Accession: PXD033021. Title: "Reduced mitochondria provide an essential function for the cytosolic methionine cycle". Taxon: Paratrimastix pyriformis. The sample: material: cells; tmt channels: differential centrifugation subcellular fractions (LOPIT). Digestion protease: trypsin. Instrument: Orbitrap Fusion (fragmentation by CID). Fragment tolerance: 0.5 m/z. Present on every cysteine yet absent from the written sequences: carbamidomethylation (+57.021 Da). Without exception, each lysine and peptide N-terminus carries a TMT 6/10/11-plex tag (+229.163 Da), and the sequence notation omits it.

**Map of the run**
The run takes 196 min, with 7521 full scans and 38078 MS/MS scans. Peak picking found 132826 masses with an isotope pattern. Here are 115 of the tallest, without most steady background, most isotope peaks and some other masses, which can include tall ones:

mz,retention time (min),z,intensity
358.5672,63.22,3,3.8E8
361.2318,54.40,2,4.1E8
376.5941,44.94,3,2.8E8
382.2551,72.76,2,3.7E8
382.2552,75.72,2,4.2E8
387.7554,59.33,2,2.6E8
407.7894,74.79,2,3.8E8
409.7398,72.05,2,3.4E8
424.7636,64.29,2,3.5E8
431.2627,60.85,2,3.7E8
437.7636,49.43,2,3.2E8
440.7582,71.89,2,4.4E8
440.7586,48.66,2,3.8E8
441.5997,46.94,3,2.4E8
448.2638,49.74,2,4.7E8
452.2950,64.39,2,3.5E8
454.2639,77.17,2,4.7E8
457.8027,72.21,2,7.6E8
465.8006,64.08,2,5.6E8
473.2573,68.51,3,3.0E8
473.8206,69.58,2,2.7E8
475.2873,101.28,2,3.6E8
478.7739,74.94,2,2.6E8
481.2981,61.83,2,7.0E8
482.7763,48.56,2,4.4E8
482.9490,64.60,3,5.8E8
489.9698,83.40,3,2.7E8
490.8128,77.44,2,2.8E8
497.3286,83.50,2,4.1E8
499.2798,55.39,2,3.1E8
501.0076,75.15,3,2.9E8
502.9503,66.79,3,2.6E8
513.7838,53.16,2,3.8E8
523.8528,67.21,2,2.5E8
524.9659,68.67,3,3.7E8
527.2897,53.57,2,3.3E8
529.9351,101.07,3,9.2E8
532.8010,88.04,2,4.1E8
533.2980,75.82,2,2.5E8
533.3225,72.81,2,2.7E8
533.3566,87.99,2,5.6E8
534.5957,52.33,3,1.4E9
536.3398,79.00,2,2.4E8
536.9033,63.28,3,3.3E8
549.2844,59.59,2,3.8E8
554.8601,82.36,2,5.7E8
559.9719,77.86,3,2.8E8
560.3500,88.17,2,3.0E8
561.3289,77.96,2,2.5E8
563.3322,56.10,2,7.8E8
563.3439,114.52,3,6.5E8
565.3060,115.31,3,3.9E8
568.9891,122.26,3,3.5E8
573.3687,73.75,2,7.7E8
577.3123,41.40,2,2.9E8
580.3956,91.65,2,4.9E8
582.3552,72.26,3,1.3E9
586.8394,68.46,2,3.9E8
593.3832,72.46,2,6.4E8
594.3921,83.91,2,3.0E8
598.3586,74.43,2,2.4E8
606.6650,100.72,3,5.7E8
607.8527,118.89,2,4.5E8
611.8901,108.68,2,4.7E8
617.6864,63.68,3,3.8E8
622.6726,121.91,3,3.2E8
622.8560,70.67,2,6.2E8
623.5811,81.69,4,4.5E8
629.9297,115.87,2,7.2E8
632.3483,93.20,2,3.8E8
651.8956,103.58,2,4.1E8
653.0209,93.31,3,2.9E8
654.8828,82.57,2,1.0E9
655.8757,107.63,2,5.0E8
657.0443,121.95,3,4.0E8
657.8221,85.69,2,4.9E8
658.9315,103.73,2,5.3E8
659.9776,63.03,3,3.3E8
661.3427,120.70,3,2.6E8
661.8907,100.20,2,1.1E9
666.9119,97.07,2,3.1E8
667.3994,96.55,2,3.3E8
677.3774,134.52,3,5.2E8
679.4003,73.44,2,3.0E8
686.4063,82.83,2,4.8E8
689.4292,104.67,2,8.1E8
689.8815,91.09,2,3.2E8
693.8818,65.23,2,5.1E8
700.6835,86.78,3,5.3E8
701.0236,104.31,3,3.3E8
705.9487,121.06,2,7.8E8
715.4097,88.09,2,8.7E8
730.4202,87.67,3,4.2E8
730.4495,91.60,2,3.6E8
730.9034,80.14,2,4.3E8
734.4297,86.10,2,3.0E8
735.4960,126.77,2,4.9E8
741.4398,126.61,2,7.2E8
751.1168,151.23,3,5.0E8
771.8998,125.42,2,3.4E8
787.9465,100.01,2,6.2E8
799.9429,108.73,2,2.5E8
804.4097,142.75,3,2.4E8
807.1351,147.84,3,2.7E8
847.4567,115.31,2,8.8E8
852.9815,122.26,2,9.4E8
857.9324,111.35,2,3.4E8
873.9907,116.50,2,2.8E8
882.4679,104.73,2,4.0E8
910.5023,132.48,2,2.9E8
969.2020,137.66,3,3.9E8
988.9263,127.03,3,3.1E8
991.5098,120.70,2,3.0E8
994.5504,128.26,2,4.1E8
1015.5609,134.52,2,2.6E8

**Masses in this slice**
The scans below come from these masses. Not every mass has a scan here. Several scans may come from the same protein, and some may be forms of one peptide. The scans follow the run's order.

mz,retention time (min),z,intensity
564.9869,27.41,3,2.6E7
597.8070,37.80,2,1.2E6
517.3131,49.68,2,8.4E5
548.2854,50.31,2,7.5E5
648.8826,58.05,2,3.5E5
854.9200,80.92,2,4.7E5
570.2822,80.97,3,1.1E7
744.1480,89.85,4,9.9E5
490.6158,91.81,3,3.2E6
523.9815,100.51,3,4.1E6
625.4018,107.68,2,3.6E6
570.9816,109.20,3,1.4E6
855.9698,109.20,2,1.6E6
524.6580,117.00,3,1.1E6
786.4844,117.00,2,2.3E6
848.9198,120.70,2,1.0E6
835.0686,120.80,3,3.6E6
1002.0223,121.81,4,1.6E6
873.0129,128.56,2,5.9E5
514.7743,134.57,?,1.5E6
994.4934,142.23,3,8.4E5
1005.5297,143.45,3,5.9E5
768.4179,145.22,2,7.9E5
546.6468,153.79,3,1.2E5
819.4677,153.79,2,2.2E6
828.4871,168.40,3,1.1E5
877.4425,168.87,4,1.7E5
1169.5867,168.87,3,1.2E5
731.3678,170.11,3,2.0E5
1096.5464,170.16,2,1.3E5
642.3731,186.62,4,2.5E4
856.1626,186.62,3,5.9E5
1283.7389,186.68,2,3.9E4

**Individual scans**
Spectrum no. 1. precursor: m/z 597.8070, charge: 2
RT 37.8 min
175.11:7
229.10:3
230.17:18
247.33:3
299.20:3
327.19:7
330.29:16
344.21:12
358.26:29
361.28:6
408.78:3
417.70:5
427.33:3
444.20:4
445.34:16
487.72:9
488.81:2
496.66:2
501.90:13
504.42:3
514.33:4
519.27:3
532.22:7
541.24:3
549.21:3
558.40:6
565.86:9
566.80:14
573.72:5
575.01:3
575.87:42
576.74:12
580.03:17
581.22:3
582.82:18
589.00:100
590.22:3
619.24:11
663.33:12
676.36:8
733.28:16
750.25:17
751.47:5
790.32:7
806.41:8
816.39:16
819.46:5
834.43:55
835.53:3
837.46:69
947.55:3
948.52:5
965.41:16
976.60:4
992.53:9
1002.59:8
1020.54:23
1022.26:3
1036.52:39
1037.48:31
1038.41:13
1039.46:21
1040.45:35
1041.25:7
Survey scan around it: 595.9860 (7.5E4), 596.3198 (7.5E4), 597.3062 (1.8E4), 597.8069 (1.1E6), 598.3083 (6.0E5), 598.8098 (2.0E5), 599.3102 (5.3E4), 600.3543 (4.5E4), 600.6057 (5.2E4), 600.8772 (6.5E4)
Fragment annotation:
| m/z | ion |
|---|---|
| 175.11 | y1 +R |
| 361.28 | y2 +W |
| 519.27 | y4 +GT |
| 663.33 | y6 +SG |
| 750.25 | y7 +S |
| 837.46 | y8 +S |
| 358.26 | b1 +Q |
| 445.34 | b2 +S |
| 532.22 | b3 +S |
| 619.24 | b4 +S |
| 676.36 | b5 +G |
| 834.43 | b7 +GT |
| 1020.54 | b8 +W |
| 344.21 | y2-NH3 |
| 444.20 | y3-H2O |
| 558.40 | y5-H2O |
| 819.46 | y8-H2O |
| 427.33 | b2-H2O |
| 514.33 | b3-H2O |
| 816.39 | b7-H2O |
| 1002.59 | b8-H2O |
| 330.29 | a1 |
| 504.42 | a3 |
| 806.41 | a7 |
| 992.53 | a8 |
| 733.28 | b6 or y7-NH3 |
| 589.00 | precursor-H2O++ |
| 835.53 | b7 iso1 |
Best candidate: QSSSGGTWR (prob. 0.99)

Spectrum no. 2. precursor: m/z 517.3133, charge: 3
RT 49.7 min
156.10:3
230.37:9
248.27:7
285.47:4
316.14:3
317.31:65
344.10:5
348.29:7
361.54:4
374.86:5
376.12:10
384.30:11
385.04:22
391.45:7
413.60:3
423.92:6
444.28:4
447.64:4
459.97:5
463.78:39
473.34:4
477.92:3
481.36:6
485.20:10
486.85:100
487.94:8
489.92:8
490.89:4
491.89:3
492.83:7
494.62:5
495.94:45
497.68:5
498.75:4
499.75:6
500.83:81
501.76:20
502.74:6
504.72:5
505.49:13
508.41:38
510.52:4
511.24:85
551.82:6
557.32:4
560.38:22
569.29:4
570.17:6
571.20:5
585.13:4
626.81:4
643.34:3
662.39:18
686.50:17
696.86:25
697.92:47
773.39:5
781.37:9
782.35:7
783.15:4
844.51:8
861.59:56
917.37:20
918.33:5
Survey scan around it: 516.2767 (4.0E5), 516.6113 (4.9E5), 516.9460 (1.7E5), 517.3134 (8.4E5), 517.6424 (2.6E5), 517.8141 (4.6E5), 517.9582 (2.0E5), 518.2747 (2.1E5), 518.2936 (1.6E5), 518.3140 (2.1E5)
Fragment annotation: no assignments
Best candidate: unknown

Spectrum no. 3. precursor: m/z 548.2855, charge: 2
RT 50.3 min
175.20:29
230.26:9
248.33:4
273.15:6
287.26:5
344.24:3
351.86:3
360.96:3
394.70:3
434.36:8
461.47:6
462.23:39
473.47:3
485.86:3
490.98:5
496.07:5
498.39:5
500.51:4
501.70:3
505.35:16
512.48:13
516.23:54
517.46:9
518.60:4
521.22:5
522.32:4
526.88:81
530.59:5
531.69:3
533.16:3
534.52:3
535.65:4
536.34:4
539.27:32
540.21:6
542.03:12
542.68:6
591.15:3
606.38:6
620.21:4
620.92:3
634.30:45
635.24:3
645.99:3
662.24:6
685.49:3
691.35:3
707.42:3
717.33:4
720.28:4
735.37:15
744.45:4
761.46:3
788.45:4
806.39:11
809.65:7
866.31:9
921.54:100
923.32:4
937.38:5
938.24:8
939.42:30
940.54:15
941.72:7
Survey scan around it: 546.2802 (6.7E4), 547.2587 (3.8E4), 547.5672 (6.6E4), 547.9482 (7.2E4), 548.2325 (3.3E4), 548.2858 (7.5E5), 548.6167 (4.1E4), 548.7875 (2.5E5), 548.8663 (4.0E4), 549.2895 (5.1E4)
Fragment annotation:
| m/z | ion |
|---|---|
| 175.20 | y1 +R |
| 462.23 | y4 +TAD |
| 287.26 | b1 +G |
| 434.36 | b2 +F |
| 505.35 | b3 +A |
| 634.30 | b4 +E |
| 735.37 | b5 +T |
| 806.39 | b6 +A |
| 921.54 | b7 +D |
| 273.15 | y2-NH3 |
| 344.24 | y3-NH3 |
| 717.33 | b5-H2O |
| 788.45 | b6-H2O |
| 606.38 | a4 |
| 707.42 | a5 |
| 539.27 | precursor-H2O++ |
| 635.24 | b4 iso1 |
Best candidate: GFAETADR (prob. 0.99)

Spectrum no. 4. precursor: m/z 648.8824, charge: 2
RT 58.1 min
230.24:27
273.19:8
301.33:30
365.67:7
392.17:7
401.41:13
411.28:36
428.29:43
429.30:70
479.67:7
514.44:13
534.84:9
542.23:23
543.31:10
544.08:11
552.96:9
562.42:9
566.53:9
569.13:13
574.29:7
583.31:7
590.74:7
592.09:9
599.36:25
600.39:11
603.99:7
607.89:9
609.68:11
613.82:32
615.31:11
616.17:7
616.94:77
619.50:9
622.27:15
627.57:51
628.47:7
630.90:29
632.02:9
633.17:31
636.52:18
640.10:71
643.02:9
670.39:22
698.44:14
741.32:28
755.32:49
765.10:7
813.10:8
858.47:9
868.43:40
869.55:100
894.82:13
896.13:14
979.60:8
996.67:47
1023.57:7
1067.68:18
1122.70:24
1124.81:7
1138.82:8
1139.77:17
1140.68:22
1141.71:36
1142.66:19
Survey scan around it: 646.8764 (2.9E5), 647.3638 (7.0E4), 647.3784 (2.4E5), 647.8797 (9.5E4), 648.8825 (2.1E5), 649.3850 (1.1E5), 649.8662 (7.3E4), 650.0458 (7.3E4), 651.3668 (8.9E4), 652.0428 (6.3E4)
Fragment annotation:
| m/z | ion |
|---|---|
| 428.29 | y4 |
| 627.57 | y6 +AQ |
| 698.44 | y7 +A |
| 755.32 | y8 +G |
| 868.43 | y9 +L |
| 996.67 | y10 +Q |
| 301.33 | b1 +A |
| 429.30 | b2 +Q |
| 542.23 | b3 +L |
| 599.36 | b4 +G |
| 670.39 | b5 +A |
| 741.32 | b6 +A |
| 869.55 | b7 +Q |
| 1023.57 | b9 +PG |
| 1122.70 | b10 +V |
| 979.60 | y10-NH3 |
| 411.28 | b2-H2O |
| 273.19 | a1 |
| 401.41 | a2 |
| 514.44 | a3 |
| 640.10 | precursor-H2O++ |
| 543.31 | b3 iso1 |
| 600.39 | b4 iso1 |
| 628.47 | y6 iso1 |
Best candidate: AQLGAAQPGVR (prob. 0.99)

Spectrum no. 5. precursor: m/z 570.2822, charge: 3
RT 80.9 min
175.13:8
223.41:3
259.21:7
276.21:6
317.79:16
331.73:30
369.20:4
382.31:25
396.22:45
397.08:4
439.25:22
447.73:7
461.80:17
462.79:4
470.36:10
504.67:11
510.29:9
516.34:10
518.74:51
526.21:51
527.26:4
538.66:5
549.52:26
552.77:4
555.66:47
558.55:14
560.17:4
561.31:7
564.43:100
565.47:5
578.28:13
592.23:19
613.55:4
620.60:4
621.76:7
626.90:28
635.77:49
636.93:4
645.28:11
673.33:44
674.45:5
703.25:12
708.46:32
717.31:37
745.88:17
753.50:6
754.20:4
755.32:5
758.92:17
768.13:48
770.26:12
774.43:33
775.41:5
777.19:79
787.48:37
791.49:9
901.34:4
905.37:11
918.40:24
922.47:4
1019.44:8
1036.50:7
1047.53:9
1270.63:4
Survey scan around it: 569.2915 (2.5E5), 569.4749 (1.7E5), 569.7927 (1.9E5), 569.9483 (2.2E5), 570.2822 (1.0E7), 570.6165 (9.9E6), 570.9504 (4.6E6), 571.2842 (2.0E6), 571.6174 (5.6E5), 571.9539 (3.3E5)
Fragment annotation:
| m/z | ion |
|---|---|
| 175.13 | y1 +R |
| 276.21 | y2 +T |
| 439.25 | y3 +Y |
| 526.21 | y4 +S |
| 673.33 | y5 +F |
| 787.48 | y6 +N |
| 918.40 | y7 +M |
| 1047.53 | y8 +E |
| 331.73 | b3++ +RFE |
| 791.49 | b4 +E |
| 396.22 | b4++ |
| 922.47 | b5 +M |
| 461.80 | b5++ |
| 1036.50 | b6 +N |
| 518.74 | b6++ |
| 592.23 | b7++ +F |
| 1270.63 | b8 +S |
| 635.77 | b8++ |
| 717.31 | b9++ +Y |
| 768.13 | b10++ +T |
| 259.21 | y2-NH3 |
| 516.34 | b2-NH3 |
| 645.28 | b3-NH3 |
| 774.43 | b4-NH3 |
| 1019.44 | b6-NH3 |
| 626.90 | b8-H2O++ |
| 708.46 | b9-H2O++ |
| 758.92 | b10-H2O++ |
| 564.43 | precursor-H2O+++ |
| 527.26 | y4 iso1 |
| 674.45 | y5 iso1 |
| 775.41 | b4-NH3 iso1 |
Best candidate: RFEEMNFSYTR (prob. 0.99)

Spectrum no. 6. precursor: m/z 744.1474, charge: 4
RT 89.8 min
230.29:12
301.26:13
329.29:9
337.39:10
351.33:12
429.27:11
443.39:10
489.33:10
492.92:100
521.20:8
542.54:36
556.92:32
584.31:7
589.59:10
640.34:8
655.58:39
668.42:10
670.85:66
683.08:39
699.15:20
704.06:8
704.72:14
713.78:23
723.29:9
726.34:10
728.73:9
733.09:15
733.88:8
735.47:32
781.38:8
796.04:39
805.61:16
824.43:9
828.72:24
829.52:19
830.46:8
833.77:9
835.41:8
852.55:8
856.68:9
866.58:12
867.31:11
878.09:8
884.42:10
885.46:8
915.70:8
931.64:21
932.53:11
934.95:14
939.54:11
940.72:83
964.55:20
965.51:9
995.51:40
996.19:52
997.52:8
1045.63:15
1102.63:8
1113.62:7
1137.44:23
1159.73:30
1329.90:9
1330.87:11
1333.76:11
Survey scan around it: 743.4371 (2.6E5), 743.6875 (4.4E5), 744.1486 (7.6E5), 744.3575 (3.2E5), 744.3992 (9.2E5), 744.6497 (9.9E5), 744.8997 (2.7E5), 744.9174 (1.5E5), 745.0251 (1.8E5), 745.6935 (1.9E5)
Fragment annotation:
| m/z | ion |
|---|---|
| 835.41 | y7 |
| 964.55 | y8 +E |
| 683.08 | y11++ +RED |
| 931.64 | y16++ |
| 995.51 | y18++ +GA |
| 726.34 | y20+++ +AD |
| 1137.44 | y21++ +P |
| 351.33 | b2++ +NK |
| 492.92 | b5++ +PAD |
| 521.20 | b6++ +G |
| 556.92 | b7++ +A |
| 805.61 | b12++ |
| 670.85 | b15+++ +RED |
| 796.04 | b18+++ +EVF |
| 833.77 | b19+++ +I |
| 852.55 | b4-NH3 |
| 589.59 | b13+++ or y5 |
| 965.51 | y8 iso1 |
Best candidate: NKPADGAPSTPDREDEVFISTLR (prob. 0.99)

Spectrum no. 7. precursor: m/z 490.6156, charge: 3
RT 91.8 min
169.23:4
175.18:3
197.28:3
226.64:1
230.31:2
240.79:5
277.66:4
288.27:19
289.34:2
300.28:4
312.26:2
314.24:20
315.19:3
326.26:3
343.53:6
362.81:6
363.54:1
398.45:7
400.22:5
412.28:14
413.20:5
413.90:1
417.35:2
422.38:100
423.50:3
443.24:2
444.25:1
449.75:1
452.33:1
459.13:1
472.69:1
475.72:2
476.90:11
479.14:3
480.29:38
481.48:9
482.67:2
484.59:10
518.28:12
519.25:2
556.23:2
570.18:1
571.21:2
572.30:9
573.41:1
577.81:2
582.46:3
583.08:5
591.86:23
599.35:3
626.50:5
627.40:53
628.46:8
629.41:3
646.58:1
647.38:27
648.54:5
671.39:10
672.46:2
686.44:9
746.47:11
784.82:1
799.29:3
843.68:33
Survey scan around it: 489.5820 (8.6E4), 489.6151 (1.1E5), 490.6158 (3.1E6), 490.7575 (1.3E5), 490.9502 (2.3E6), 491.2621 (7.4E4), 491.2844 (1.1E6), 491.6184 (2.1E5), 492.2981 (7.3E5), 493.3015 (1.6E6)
Fragment annotation:
| m/z | ion |
|---|---|
| 175.18 | y1 +R |
| 288.27 | y2 +I |
| 518.28 | y4 +TE |
| 647.38 | y5 +E |
| 746.47 | y6 +V |
| 843.68 | y7 +P |
| 422.38 | y7++ |
| 480.29 | b2 +IH |
| 240.79 | b2++ |
| 627.40 | b3 +F |
| 314.24 | b3++ |
| 362.81 | b4++ +P |
| 412.28 | b5++ +V |
| 476.90 | b6++ +E |
| 591.86 | b8++ +TE |
| 400.22 | y3-NH3 |
| 599.35 | a3 |
| 484.59 | precursor-H2O+++ |
| 481.48 | b2 iso1 |
| 519.25 | y4 iso1 |
| 628.46 | b3 iso1 |
Best candidate: IHFPVETEIR (prob. 0.99)

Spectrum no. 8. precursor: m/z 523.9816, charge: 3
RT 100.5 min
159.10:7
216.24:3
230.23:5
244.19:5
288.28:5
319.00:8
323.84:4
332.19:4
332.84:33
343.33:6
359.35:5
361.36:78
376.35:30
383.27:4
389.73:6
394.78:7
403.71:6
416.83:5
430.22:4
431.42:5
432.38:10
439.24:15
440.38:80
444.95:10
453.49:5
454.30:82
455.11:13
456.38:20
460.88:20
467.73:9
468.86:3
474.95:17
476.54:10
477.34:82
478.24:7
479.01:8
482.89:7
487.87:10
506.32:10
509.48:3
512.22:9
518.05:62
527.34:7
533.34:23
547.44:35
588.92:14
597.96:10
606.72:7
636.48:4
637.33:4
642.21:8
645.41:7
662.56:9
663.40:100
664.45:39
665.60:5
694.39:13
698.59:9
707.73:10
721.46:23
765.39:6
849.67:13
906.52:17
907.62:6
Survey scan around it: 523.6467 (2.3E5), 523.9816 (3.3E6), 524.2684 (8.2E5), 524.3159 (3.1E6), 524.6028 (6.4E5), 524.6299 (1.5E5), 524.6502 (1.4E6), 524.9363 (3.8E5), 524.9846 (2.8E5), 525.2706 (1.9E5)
Fragment annotation:
| m/z | ion |
|---|---|
| 376.35 | y1 +K |
| 477.34 | y2 +T |
| 663.40 | y3 +W |
| 906.52 | y5 +GW |
| 343.33 | b1 +I |
| 456.38 | b2 +I |
| 527.34 | b3 +A |
| 332.84 | b4++ +H |
| 721.46 | b5 +G |
| 361.36 | b5++ |
| 547.44 | b7++ +WW |
| 597.96 | b8++ +T |
| 359.35 | y1-NH3 |
| 645.41 | y3-H2O |
| 444.95 | y5-H2O++ |
| 509.48 | b3-H2O |
| 588.92 | b8-H2O++ |
| 518.05 | precursor-H2O+++ |
| 159.10 | immonium W |
| 478.24 | y2 iso1 |
Best candidate: IIAHGWWTK (prob. 0.99)

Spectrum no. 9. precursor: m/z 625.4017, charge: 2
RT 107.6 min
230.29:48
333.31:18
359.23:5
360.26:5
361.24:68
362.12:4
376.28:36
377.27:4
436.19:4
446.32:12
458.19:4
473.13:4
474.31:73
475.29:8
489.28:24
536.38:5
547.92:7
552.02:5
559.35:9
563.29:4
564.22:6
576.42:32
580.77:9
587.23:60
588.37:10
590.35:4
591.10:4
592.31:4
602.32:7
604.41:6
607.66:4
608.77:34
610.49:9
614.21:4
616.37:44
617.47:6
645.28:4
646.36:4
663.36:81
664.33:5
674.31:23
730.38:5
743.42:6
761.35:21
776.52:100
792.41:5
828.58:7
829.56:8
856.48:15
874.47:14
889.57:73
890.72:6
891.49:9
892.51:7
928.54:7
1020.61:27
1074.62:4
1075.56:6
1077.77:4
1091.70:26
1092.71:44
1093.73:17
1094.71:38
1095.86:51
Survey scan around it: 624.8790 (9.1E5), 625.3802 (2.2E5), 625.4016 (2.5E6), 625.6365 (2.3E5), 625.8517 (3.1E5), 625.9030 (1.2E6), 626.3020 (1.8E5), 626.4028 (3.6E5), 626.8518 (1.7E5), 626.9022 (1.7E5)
Fragment annotation:
| m/z | ion |
|---|---|
| 376.28 | y1 +K |
| 489.28 | y2 +L |
| 576.42 | y3 +S |
| 663.36 | y4 +S |
| 776.52 | y5 +L |
| 889.57 | y6 +I |
| 361.24 | b1 +M |
| 474.31 | b2 +I |
| 587.23 | b3 +L |
| 674.31 | b4 +S |
| 761.35 | b5 +S |
| 874.47 | b6 +L |
| 359.23 | y1-NH3 |
| 645.28 | y4-H2O |
| 743.42 | b5-H2O |
| 856.48 | b6-H2O |
| 333.31 | a1 |
| 446.32 | a2 |
| 559.35 | a3 or y3-NH3 |
| 616.37 | precursor-H2O++ |
| 362.12 | b1 iso1 |
| 377.27 | y1 iso1 |
| 475.29 | b2 iso1 |
| 588.37 | b3 iso1 |
| 664.33 | y4 iso1 |
| 890.72 | y6 iso1 |
Best candidate: MILSSLK (prob. 0.99)

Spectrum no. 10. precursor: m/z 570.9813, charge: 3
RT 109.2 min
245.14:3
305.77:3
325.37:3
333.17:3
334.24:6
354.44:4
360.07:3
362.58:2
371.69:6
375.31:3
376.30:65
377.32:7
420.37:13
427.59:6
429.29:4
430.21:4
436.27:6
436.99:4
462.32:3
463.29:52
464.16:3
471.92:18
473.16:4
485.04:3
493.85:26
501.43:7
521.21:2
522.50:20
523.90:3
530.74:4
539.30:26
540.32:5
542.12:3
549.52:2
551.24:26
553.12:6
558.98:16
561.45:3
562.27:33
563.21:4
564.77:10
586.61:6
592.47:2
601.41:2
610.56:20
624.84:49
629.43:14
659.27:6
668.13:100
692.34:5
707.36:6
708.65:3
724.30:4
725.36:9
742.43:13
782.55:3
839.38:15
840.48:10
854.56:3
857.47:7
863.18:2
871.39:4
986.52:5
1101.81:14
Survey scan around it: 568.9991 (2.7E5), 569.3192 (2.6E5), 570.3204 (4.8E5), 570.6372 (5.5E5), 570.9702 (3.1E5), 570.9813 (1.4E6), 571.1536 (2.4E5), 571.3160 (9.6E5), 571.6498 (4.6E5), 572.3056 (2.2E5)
Fragment annotation:
| m/z | ion |
|---|---|
| 376.30 | y1 +K |
| 463.29 | y2 +S |
| 610.56 | y3 +F |
| 725.36 | y4 +D |
| 854.56 | y5 +E |
| 430.21 | b2 +SI |
| 501.43 | b3 +A |
| 629.43 | b4 +Q |
| 742.43 | b5 +L |
| 857.47 | b6 +D |
| 429.29 | b6++ |
| 986.52 | b7 +E |
| 493.85 | b7++ |
| 1101.81 | b8 +D |
| 551.24 | b8++ |
| 624.84 | b9++ +F |
| 668.13 | b10++ +S |
| 592.47 | y3-H2O |
| 839.38 | b6-H2O |
| 420.37 | b6-H2O++ |
| 377.32 | y1 iso1 |
| 464.16 | y2 iso1 |
| 840.48 | b6-H2O iso1 |
Best candidate: SIAQLDEDFSK (prob. 0.99)

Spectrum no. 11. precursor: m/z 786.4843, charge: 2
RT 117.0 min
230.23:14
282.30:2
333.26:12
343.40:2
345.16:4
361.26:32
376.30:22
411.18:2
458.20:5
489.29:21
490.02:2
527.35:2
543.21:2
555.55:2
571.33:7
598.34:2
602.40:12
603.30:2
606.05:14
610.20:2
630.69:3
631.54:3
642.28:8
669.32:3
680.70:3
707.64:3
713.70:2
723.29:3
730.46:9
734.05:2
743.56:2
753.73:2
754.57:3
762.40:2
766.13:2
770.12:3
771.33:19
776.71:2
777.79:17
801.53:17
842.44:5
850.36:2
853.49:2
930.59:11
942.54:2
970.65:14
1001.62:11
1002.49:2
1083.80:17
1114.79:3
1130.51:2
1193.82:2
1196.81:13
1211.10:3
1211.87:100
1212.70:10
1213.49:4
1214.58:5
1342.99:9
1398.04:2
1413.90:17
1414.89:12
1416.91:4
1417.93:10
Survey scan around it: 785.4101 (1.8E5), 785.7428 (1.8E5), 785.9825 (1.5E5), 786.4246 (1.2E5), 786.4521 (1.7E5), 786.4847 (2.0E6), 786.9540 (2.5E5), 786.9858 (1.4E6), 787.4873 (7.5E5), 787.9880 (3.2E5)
Fragment annotation:
| m/z | ion |
|---|---|
| 376.30 | y1 +K |
| 489.29 | y2 +L |
| 602.40 | y3 +I |
| 730.46 | y4 +Q |
| 801.53 | y5 +A |
| 930.59 | y6 +E |
| 1001.62 | y7 +A |
| 1114.79 | y8 +L |
| 1211.87 | y9 +P |
| 361.26 | b1 +M |
| 458.20 | b2 +P |
| 571.33 | b3 +L |
| 642.28 | b4 +A |
| 771.33 | b5 +E |
| 842.44 | b6 +A |
| 970.65 | b7 +Q |
| 1083.80 | b8 +I |
| 1196.81 | b9 +L |
| 1193.82 | y9-H2O |
| 333.26 | a1 |
| 543.21 | a3 |
| 743.56 | a5 |
| 777.79 | precursor-H2O++ |
| 603.30 | y3 iso1 |
| 1002.49 | y7 iso1 |
| 1212.70 | y9 iso1 |
Best candidate: MPLAEAQILK (prob. 0.99)

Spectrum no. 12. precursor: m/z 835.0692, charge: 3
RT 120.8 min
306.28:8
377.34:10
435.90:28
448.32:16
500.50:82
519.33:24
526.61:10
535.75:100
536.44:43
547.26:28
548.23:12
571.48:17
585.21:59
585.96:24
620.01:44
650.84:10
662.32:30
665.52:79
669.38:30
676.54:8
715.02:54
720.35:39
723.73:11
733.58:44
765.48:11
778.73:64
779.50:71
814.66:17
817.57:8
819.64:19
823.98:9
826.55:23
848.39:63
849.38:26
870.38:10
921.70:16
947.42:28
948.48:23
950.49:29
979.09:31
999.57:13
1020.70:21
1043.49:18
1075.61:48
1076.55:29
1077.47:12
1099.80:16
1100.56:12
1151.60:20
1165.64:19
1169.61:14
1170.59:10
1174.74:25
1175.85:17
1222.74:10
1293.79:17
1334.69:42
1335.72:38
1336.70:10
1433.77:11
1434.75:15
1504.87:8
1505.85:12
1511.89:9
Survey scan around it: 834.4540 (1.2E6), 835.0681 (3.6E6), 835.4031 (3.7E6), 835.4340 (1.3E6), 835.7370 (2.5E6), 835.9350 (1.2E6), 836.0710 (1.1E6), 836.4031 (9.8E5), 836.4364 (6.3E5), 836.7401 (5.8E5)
Fragment annotation:
| m/z | ion |
|---|---|
| 306.28 | y2 +MR |
| 662.32 | y5 +NEL |
| 848.39 | y6 +W |
| 947.42 | y7 +V |
| 1075.61 | y8 +Q |
| 1174.74 | y9 +V |
| 1334.69 | y10 +C |
| 1433.77 | y11 +V |
| 1504.87 | y12 +A |
| 817.57 | y13++ +E |
| 979.09 | y16++ +ADH |
| 547.26 | b3 +TTD |
| 733.58 | b5 +AD |
| 870.38 | b6 +H |
| 435.90 | b6++ |
| 999.57 | b7 +E |
| 500.50 | b7++ |
| 535.75 | b8++ +A |
| 1169.61 | b9 +V |
| 585.21 | b9++ |
| 665.52 | b10++ +C |
| 715.02 | b11++ +V |
| 778.73 | b12++ +Q |
| 921.70 | b14++ +VW |
| 1099.80 | b17++ +NEL |
| 1151.60 | b9-H2O |
| 819.64 | b13-H2O++ |
| 519.33 | a3 |
| 849.38 | y6 iso1 |
| 1076.55 | y8 iso1 |
| 1170.59 | b9 iso1 |
| 1175.85 | y9 iso1 |
| 1335.72 | y10 iso1 |
Best candidate: TTDADHEAVCVQVWNELMR (prob. 0.99)

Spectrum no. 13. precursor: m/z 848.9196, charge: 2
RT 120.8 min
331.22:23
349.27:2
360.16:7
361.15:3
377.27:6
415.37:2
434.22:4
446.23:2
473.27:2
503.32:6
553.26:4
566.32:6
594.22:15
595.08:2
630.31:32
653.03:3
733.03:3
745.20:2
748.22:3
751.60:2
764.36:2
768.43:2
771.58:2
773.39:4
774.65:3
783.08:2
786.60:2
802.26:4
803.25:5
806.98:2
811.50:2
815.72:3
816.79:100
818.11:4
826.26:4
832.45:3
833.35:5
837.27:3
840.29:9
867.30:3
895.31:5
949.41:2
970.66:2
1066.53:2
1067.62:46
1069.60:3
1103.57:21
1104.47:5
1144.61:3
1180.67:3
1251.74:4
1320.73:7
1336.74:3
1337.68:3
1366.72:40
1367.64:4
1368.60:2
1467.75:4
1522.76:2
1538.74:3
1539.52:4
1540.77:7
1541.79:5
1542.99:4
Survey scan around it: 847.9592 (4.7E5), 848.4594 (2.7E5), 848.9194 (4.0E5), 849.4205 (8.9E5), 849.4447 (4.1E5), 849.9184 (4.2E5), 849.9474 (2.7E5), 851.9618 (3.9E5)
Fragment annotation:
| m/z | ion |
|---|---|
| 331.22 | y3 +VGR |
| 446.23 | y4 +D |
| 630.31 | y6 +LA |
| 949.41 | y9 +FGD |
| 1103.57 | y11 +PG |
| 1320.73 | y13 +GC |
| 377.27 | b1 +F |
| 434.22 | b2 +G |
| 594.22 | b3 +C |
| 748.22 | b5 +PG |
| 895.31 | b6 +F |
| 1067.62 | b8 +GD |
| 1180.67 | b9 +L |
| 1251.74 | b10 +A |
| 1366.72 | b11 +D |
| 1522.76 | b13 +VG |
| 349.27 | a1 |
| 566.32 | a3 |
| 595.08 | b3 iso1 |
| 1104.47 | y11 iso1 |
| 1367.64 | b11 iso1 |
Best candidate: FGCPGFGDLADVGR (prob. 0.99)

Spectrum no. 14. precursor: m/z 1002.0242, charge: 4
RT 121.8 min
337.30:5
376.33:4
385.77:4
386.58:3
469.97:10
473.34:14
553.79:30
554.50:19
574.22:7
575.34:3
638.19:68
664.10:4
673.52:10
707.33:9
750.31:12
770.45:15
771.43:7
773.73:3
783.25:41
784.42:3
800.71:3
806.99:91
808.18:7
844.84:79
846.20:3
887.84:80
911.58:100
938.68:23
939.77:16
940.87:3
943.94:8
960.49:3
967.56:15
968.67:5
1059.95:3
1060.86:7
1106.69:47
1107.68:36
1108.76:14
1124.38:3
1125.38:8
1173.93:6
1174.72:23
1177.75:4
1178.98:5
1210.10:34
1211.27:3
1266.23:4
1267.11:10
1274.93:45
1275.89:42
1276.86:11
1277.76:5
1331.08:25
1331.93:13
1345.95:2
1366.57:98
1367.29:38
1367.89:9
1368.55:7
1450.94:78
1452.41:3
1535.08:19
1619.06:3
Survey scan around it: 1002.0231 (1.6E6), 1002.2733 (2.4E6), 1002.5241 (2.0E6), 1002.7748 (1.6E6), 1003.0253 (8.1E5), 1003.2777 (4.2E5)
Fragment annotation:
| m/z | ion |
|---|---|
| 376.33 | y1 +K |
| 473.34 | y2 +P |
| 574.22 | y3 +T |
| 673.52 | y4 +V |
| 337.30 | y4++ |
| 770.45 | y5 +P |
| 385.77 | y5++ |
| 938.68 | y7 +PA |
| 469.97 | y7++ |
| 1106.69 | y9 +PA |
| 553.79 | y9++ |
| 1177.75 | y10 +A |
| 1274.93 | y11 +P |
| 638.19 | y11++ |
| 1345.95 | y12 +A |
| 943.94 | y17++ |
| 1059.95 | b14++ |
| 1266.23 | b18++ |
| 1331.08 | b19++ +E |
| 1366.57 | b20++ +A |
| 575.34 | y3 iso1 |
| 771.43 | y5 iso1 |
| 939.77 | y7 iso1 |
| 1107.68 | y9 iso1 |
| 1275.89 | y11 iso1 |
Best candidate: AEEEEEVKEEEEAEEVALEAPAPAPAPVTPK (prob. 0.99)

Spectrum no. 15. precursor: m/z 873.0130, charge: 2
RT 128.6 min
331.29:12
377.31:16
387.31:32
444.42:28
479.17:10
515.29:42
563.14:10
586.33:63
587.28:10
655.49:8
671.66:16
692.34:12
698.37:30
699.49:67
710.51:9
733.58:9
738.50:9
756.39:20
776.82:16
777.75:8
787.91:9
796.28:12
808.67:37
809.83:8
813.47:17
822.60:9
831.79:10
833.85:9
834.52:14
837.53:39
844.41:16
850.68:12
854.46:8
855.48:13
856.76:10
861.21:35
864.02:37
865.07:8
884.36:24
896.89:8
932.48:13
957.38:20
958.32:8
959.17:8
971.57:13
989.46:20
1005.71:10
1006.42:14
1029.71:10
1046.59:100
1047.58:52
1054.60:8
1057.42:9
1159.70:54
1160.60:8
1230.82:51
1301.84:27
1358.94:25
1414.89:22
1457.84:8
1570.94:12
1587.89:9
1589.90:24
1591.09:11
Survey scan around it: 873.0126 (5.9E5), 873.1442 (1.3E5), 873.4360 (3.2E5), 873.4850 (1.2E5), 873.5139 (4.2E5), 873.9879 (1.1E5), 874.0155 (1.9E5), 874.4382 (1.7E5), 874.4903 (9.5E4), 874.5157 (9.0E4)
Fragment annotation:
| m/z | ion |
|---|---|
| 387.31 | y3 +VLR |
| 698.37 | y6 +PVD |
| 861.21 | y7 +Y |
| 932.48 | y8 +A |
| 989.46 | y9 +G |
| 1046.59 | y10 +G |
| 1159.70 | y11 +I |
| 1230.82 | y12 +A |
| 1301.84 | y13 +A |
| 1414.89 | y14 +L |
| 331.29 | b1 +T |
| 444.42 | b2 +L |
| 515.29 | b3 +A |
| 586.33 | b4 +A |
| 699.49 | b5 +I |
| 756.39 | b6 +G |
| 813.47 | b7 +G |
| 884.36 | b8 +A |
| 1358.94 | b12 |
| 1457.84 | b13 +V |
| 1570.94 | b14 +L |
| 844.41 | y7-NH3 |
| 971.57 | y9-H2O |
| 738.50 | b6-H2O |
| 1029.71 | b9-H2O or y10-NH3 |
| 864.02 | precursor-H2O++ |
| 587.28 | b4 iso1 |
| 1160.60 | y11 iso1 |
Best candidate: TLAAIGGAYPVDVLR (prob. 0.99)

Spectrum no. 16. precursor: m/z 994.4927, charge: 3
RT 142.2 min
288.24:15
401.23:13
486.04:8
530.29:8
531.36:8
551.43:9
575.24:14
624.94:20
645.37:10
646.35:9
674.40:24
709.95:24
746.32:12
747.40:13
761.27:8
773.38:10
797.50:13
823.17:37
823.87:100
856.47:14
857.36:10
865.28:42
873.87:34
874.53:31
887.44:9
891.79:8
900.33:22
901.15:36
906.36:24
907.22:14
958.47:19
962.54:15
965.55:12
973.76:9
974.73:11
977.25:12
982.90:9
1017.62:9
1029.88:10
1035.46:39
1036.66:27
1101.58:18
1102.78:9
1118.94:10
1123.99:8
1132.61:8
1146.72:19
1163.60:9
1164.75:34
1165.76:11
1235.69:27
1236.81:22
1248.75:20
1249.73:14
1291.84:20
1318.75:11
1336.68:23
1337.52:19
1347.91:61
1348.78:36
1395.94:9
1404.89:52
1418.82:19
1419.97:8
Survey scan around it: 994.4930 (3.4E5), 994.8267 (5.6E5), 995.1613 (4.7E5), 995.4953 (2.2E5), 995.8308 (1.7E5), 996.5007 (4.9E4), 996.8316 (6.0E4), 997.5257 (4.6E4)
Fragment annotation:
| m/z | ion |
|---|---|
| 288.24 | y2 +LR |
| 401.23 | y3 +I |
| 530.29 | y4 +E |
| 645.37 | y5 +D |
| 746.32 | y6 +T |
| 906.36 | y7 +C |
| 1035.46 | y8 +E |
| 1164.75 | y9 +E |
| 1235.69 | y10 +A |
| 1336.68 | y11 +T |
| 575.24 | b3 +SEE |
| 887.44 | b6 +PTN |
| 1101.58 | b8 +TL |
| 1248.75 | b9 +F |
| 1418.82 | b11 +VA |
| 823.87 | b13++ +NL |
| 873.87 | b14++ +T |
| 1118.94 | b18++ |
| 1017.62 | y8-H2O |
| 1318.75 | y11-H2O |
| 865.28 | b14-H2O++ |
| 1029.88 | b17-H2O++ |
| 1146.72 | y20-H2O++ or y9-H2O |
| 1347.91 | b22++ or b10 |
| 907.22 | y7 iso1 |
| 1165.76 | y9 iso1 |
| 1236.81 | y10 iso1 |
| 1249.73 | b9 iso1 |
| 1337.52 | y11 iso1 |
| 1419.97 | b11 iso1 |
Best candidate: SEEPTNTLFVANLTAEECTDEILR (prob. 0.99)

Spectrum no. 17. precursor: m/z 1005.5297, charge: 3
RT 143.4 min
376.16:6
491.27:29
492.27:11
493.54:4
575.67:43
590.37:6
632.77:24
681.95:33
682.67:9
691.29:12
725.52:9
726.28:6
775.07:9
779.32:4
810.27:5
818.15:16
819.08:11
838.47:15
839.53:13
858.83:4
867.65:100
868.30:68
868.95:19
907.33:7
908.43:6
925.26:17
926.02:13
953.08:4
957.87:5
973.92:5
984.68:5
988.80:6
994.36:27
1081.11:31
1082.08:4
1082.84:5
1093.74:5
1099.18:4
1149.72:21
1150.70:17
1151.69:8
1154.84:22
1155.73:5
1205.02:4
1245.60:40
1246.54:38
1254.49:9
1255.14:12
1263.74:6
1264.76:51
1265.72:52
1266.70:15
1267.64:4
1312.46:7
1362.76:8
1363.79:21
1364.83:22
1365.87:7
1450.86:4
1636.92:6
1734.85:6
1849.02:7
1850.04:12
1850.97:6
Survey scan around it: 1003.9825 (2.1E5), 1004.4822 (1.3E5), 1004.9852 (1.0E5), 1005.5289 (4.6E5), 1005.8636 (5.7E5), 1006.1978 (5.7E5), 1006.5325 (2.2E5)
Fragment annotation:
| m/z | ion |
|---|---|
| 376.16 | y1 +K |
| 491.27 | y2 +D |
| 590.37 | y3 +V |
| 691.29 | y4 +T |
| 779.32 | b5 |
| 907.33 | b7 +GA |
| 1093.74 | b9 +GE |
| 1263.74 | b11 +GL |
| 1362.76 | b12 +V |
| 681.95 | b12++ |
| 725.52 | b13++ +S |
| 818.15 | b15++ +GQ |
| 867.65 | b16++ +V |
| 1849.02 | b17 +D |
| 925.26 | b17++ |
| 1245.60 | b11-H2O |
| 492.27 | y2 iso1 |
| 1246.54 | b11-H2O iso1 |
Best candidate: IDASYGAGEGLVSGQVDPDVYTVDK picked at isotope +1 (prob. 0.50) / IDASYGAGEGLVSGQ(deam)VDPDVYTVDK (prob. 0.40)
Either deamidation, or the instrument picked a heavier isotope.

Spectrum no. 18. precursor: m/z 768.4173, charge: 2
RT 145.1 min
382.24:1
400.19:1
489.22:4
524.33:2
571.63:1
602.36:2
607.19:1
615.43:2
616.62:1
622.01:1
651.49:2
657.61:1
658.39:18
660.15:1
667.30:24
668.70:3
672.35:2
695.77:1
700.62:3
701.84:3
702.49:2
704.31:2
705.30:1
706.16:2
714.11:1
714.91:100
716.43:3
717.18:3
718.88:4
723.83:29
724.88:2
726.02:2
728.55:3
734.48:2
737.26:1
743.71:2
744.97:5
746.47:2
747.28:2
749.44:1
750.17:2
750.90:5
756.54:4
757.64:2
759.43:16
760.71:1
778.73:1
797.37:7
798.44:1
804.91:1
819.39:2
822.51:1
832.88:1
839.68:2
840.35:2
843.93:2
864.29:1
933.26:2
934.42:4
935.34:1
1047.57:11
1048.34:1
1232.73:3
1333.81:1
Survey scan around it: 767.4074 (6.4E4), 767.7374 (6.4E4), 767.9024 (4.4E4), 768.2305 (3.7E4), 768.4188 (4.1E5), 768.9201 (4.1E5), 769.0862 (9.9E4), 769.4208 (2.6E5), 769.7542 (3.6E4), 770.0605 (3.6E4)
Fragment annotation:
| m/z | ion |
|---|---|
| 489.22 | y5 |
| 672.35 | b5 |
| 819.39 | b6 +F |
| 934.42 | b7 +D |
| 1047.57 | b8 +I |
| 1232.73 | b10 +GQ |
| 759.43 | precursor-H2O++ |
| 935.34 | b7 iso1 |
Best candidate: SLGNAFDIGQTLA (prob. 0.90)

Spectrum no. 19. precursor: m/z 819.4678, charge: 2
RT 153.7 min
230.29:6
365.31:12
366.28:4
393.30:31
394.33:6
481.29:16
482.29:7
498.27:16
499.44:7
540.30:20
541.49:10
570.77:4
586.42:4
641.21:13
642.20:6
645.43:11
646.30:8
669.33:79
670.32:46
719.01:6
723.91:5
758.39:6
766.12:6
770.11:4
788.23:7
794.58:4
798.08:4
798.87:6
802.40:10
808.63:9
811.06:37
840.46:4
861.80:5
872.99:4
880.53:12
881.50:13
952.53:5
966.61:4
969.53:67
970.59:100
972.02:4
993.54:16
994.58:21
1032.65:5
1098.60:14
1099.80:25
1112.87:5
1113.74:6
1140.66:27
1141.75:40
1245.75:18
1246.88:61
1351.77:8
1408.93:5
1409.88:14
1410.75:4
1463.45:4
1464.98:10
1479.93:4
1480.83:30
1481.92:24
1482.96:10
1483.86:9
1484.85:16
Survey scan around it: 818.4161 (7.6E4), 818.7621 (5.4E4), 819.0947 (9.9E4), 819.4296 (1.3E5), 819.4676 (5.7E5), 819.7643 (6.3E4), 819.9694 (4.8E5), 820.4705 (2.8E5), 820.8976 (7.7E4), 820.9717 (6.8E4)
Fragment annotation:
| m/z | ion |
|---|---|
| 498.27 | y4 |
| 645.43 | y5 +F |
| 758.39 | y6 +L |
| 969.53 | y8 +PN |
| 1098.60 | y9 +E |
| 1245.75 | y10 +F |
| 393.30 | b1 +Y |
| 540.30 | b2 +F |
| 669.33 | b3 +E |
| 880.53 | b5 +PN |
| 993.54 | b6 +L |
| 1140.66 | b7 +F |
| 481.29 | y4-NH3 |
| 952.53 | y8-NH3 |
| 365.31 | a1 |
| 641.21 | a3 |
| 394.33 | b1 iso1 |
| 482.29 | y4-NH3 iso1 |
| 499.44 | y4 iso1 |
| 541.49 | b2 iso1 |
| 670.32 | b3 iso1 |
Best candidate: YFEPNLFPLLR (prob. 0.99)

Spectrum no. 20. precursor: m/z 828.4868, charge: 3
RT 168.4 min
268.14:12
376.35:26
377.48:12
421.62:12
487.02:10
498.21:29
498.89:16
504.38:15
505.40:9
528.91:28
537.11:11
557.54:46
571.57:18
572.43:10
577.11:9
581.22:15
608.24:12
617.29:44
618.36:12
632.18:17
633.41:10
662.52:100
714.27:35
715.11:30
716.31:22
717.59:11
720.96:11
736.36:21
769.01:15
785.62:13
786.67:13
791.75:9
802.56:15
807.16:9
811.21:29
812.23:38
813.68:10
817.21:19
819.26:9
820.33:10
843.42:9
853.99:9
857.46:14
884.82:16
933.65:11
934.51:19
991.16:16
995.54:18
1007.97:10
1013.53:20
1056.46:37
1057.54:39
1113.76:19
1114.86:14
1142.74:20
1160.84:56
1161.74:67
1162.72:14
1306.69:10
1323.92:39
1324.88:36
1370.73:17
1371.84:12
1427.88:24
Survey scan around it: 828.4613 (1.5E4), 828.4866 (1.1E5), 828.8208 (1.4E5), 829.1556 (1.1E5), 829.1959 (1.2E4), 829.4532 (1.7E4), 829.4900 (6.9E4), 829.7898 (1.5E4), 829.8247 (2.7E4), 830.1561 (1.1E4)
Fragment annotation:
| m/z | ion |
|---|---|
| 376.35 | y1 +K |
| 504.38 | y2 +Q |
| 617.29 | y3 +L |
| 1056.46 | y8 |
| 528.91 | y8++ |
| 1113.76 | y9 +G |
| 557.54 | y9++ |
| 1323.92 | y11 +PL |
| 662.52 | y11++ |
| 736.36 | y12++ +F |
| 1013.53 | b7 |
| 1160.84 | b8 +F |
| 1370.73 | b10 +PL |
| 1427.88 | b11 +G |
| 714.27 | b11++ |
| 791.75 | b13++ +PG |
| 884.82 | b15++ +DA |
| 995.54 | b7-H2O |
| 1142.74 | b8-H2O |
| 618.36 | y3 iso1 |
| 1114.86 | y9 iso1 |
| 1324.88 | y11 iso1 |
| 1371.84 | b10 iso1 |
Best candidate: LAWLQATFPLGPGDAVLQK (prob. 0.99)

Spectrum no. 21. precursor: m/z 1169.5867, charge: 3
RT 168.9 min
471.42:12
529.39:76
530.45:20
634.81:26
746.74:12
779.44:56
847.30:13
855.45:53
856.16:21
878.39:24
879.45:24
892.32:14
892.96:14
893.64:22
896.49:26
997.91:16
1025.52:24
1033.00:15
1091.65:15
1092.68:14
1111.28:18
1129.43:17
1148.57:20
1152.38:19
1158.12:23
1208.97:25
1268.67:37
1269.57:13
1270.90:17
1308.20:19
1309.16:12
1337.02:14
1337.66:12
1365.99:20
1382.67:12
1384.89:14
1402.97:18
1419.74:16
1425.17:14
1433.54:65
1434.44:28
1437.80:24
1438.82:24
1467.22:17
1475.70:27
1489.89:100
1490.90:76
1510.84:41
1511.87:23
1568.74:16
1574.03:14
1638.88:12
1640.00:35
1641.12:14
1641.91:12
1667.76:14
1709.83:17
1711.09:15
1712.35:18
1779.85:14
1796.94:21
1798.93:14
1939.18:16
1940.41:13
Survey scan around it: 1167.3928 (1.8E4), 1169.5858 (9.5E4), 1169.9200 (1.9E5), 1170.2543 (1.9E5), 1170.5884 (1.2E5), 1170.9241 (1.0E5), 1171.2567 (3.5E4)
Fragment annotation:
| m/z | ion |
|---|---|
| 529.39 | y5 |
| 779.44 | y7 +HL |
| 1091.65 | y10 +QAL |
| 1437.80 | y13 +TNM |
| 1568.74 | y14 +M |
| 1640.00 | y15 +A |
| 856.16 | y16++ +A |
| 878.39 | b5 |
| 1025.52 | b6 +F |
| 1268.67 | b8 +NE |
| 1510.84 | b10 +LE |
| 1638.88 | b11 +Q |
| 1709.83 | b12 +A |
| 1796.94 | b13 +S |
| 1308.20 | b21++ |
| 1433.54 | b23++ +LH |
| 1489.89 | b24++ +L |
| 1111.28 | y21-H2O++ |
| 1574.03 | y28-H2O++ |
| 1779.85 | b13-NH3 |
| 530.45 | y5 iso1 |
| 1269.57 | b8 iso1 |
| 1438.82 | y13 iso1 |
| 1511.87 | b10 iso1 |
| 1641.12 | y15 iso1 |
Best candidate: LCFVEFNELEQASAAMTNMQALHLPGVTR (prob. 0.99)

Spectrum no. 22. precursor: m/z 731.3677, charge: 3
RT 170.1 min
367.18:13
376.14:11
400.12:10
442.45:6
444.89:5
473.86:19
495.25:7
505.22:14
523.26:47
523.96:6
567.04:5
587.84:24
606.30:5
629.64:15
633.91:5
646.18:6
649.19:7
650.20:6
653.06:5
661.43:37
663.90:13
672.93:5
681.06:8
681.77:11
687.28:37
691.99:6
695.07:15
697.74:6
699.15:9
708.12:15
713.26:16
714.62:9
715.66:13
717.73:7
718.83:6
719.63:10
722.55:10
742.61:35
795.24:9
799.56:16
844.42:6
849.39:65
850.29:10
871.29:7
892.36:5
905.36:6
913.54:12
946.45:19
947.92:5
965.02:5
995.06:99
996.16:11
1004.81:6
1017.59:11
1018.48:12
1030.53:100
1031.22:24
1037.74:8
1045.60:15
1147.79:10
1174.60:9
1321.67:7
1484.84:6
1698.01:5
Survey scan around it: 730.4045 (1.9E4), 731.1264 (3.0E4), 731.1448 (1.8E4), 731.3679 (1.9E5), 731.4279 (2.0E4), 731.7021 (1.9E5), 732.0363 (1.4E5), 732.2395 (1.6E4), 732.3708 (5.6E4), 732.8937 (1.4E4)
Fragment annotation:
| m/z | ion |
|---|---|
| 367.18 | y3 +YAN |
| 495.25 | y4 +Q |
| 708.12 | y6 +NV |
| 871.29 | y7 +Y |
| 1018.48 | y8 +F |
| 799.56 | b6 |
| 946.45 | b7 +F |
| 473.86 | b7++ |
| 1045.60 | b8 +V |
| 523.26 | b8++ |
| 1174.60 | b9 +E |
| 587.84 | b9++ |
| 1321.67 | b10 +F |
| 661.43 | b10++ |
| 1484.84 | b11 +Y |
| 1698.01 | b13 +NV |
| 849.39 | b13++ |
| 913.54 | b14++ +Q |
| 995.06 | b15++ +Y |
| 1030.53 | b16++ +A |
| 742.61 | b5 or b11++ |
Best candidate: GDQVLGFVEFYNVQYAN (prob. 0.90)

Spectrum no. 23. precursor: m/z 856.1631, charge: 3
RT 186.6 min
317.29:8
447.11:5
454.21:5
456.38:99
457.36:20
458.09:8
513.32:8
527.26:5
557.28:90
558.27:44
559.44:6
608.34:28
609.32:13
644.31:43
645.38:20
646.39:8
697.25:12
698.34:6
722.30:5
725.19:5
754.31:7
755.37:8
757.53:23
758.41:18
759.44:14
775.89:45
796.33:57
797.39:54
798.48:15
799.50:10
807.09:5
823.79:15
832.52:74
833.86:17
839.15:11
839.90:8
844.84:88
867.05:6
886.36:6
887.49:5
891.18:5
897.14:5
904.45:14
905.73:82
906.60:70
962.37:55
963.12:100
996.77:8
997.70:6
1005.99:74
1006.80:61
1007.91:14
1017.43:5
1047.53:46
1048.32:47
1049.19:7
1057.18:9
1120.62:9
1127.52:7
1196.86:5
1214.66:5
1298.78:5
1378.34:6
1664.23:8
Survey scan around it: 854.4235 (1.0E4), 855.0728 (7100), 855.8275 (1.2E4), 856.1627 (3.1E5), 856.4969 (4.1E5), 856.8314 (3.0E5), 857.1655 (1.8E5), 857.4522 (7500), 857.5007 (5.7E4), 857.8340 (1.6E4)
Fragment annotation:
| m/z | ion |
|---|---|
| 456.38 | y4 |
| 557.28 | y5 +T |
| 644.31 | y6 +S |
| 757.53 | y7 +L |
| 904.45 | y8 +F |
| 1017.43 | y9 +L |
| 317.29 | b1 +S |
| 527.26 | b3 +PL |
| 697.25 | b5 +GL |
| 796.33 | b6 +V |
| 775.89 | b13++ |
| 905.73 | b15++ +LF |
| 962.37 | b16++ +L |
| 1005.99 | b17++ +S |
| 1196.86 | b21++ |
| 996.77 | b17-H2O++ |
| 457.36 | y4 iso1 |
| 558.27 | y5 iso1 |
| 645.38 | y6 iso1 |
| 698.34 | b5 iso1 |
Best candidate: SPLGLVPLLEEDGLFLSTPIAR (prob. 0.99)

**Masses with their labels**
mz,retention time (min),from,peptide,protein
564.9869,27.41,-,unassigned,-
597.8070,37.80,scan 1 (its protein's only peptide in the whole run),QSSSGGTWR,Transmembrane adaptor Erv26 (A0ABQ8UIC1) (rests on one peptide)
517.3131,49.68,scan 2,unassigned,-
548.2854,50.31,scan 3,GFAETADR,SET domain-containing protein (A0ABQ8UJJ2)
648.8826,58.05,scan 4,AQLGAAQPGVR,Tyrocidine synthase 3 (A0ABQ8UAR8)
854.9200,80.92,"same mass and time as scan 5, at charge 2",RFEEMNFSYTR,methionine--tRNA ligase (A0ABQ8UUG6)
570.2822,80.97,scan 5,RFEEMNFSYTR,methionine--tRNA ligase (A0ABQ8UUG6)
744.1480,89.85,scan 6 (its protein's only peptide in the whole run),NKPADGAPSTPDREDEVFISTLR,Ribosome biogenesis regulatory protein (A0ABQ8U7W7) (rests on one peptide)
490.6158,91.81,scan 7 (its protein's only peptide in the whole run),IHFPVETEIR,Phosphatidylserine decarboxylase (A0ABQ8U6L2) (rests on one peptide)
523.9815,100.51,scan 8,IIAHGWWTK,methionine--tRNA ligase (A0ABQ8UUG6)
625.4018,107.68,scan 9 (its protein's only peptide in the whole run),MILSSLK,G2/mitotic-specific cyclin-B (A0ABQ8UNB7) (rests on one peptide)
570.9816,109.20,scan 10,SIAQLDEDFSK,Gamma-tubulin complex component 2 (A0ABQ8UE88)
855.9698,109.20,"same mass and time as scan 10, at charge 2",SIAQLDEDFSK,Gamma-tubulin complex component 2 (A0ABQ8UE88)
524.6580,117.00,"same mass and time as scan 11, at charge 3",MPLAEAQILK,Uncharacterized protein (A0ABQ8USD0)
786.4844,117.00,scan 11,MPLAEAQILK,Uncharacterized protein (A0ABQ8USD0)
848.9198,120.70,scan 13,FGCPGFGDLADVGR,SET domain-containing protein (A0ABQ8UJJ2)
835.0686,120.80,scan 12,TTDADHEAVCVQVWNELMR,methionine--tRNA ligase (A0ABQ8UUG6)
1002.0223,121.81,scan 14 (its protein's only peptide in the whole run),AEEEEEVKEEEEAEEVALEAPAPAPAPVTPK,S1 motif domain-containing protein (A0ABQ8UCD2) (rests on one peptide)
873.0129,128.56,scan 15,TLAAIGGAYPVDVLR,methionine--tRNA ligase (A0ABQ8UUG6)
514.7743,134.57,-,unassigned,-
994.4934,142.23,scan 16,SEEPTNTLFVANLTAEECTDEILR,methionine--tRNA ligase (A0ABQ8UUG6)
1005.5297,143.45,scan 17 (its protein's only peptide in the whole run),IDASYGAGEGLVSGQVDPDVYTVDK picked at isotope +1 (uncertain),Phosphoenolpyruvate synthase (A0ABQ8UFK7) (rests on one peptide)
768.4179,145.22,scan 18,SLGNAFDIGQTLA,methionine--tRNA ligase (A0ABQ8UUG6)
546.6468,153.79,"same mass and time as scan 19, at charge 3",YFEPNLFPLLR,Uncharacterized protein (A0ABQ8USD0)
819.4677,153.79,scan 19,YFEPNLFPLLR,Uncharacterized protein (A0ABQ8USD0)
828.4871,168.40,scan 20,LAWLQATFPLGPGDAVLQK,Tyrocidine synthase 3 (A0ABQ8UAR8)
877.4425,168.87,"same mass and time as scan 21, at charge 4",LCFVEFNELEQASAAMTNMQALHLPGVTR,methionine--tRNA ligase (A0ABQ8UUG6)
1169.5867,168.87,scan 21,LCFVEFNELEQASAAMTNMQALHLPGVTR,methionine--tRNA ligase (A0ABQ8UUG6)
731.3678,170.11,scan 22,GDQVLGFVEFYNVQYAN,methionine--tRNA ligase (A0ABQ8UUG6)
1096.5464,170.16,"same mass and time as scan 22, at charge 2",GDQVLGFVEFYNVQYAN,methionine--tRNA ligase (A0ABQ8UUG6)
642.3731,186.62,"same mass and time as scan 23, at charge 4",SPLGLVPLLEEDGLFLSTPIAR,methionine--tRNA ligase (A0ABQ8UUG6)
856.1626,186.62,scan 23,SPLGLVPLLEEDGLFLSTPIAR,methionine--tRNA ligase (A0ABQ8UUG6)
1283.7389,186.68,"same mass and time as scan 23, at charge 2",SPLGLVPLLEEDGLFLSTPIAR,methionine--tRNA ligase (A0ABQ8UUG6)

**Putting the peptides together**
- Scans 3 and 13: 2 peptides of SET domain-containing protein (PAPYR_4693, A0ABQ8UJJ2). These scans cover residues 230-243 and 586-593 of its 619 residues.
- Scans 4 and 20: 2 peptides of Tyrocidine synthase 3 (PAPYR_10836, A0ABQ8UAR8). These scans cover residues 53-63 and 4352-4370 of its 5017 residues.
- Scans 5, 8, 12, 15, 16, 18, 21, 22 and 23: 9 peptides of methionine--tRNA ligase (PAPYR_783, A0ABQ8UUG6). These scans cover residues 114-137, 375-391, 516-544, 833-854, 1099-1109, 1113-1131, 1349-1357 and 1365-1389 of its 1646 residues.
- Scans 11 and 19: 2 peptides of Uncharacterized protein (PAPYR_2284, A0ABQ8USD0). These scans cover residues 677-687 and 881-890 of its 908 residues.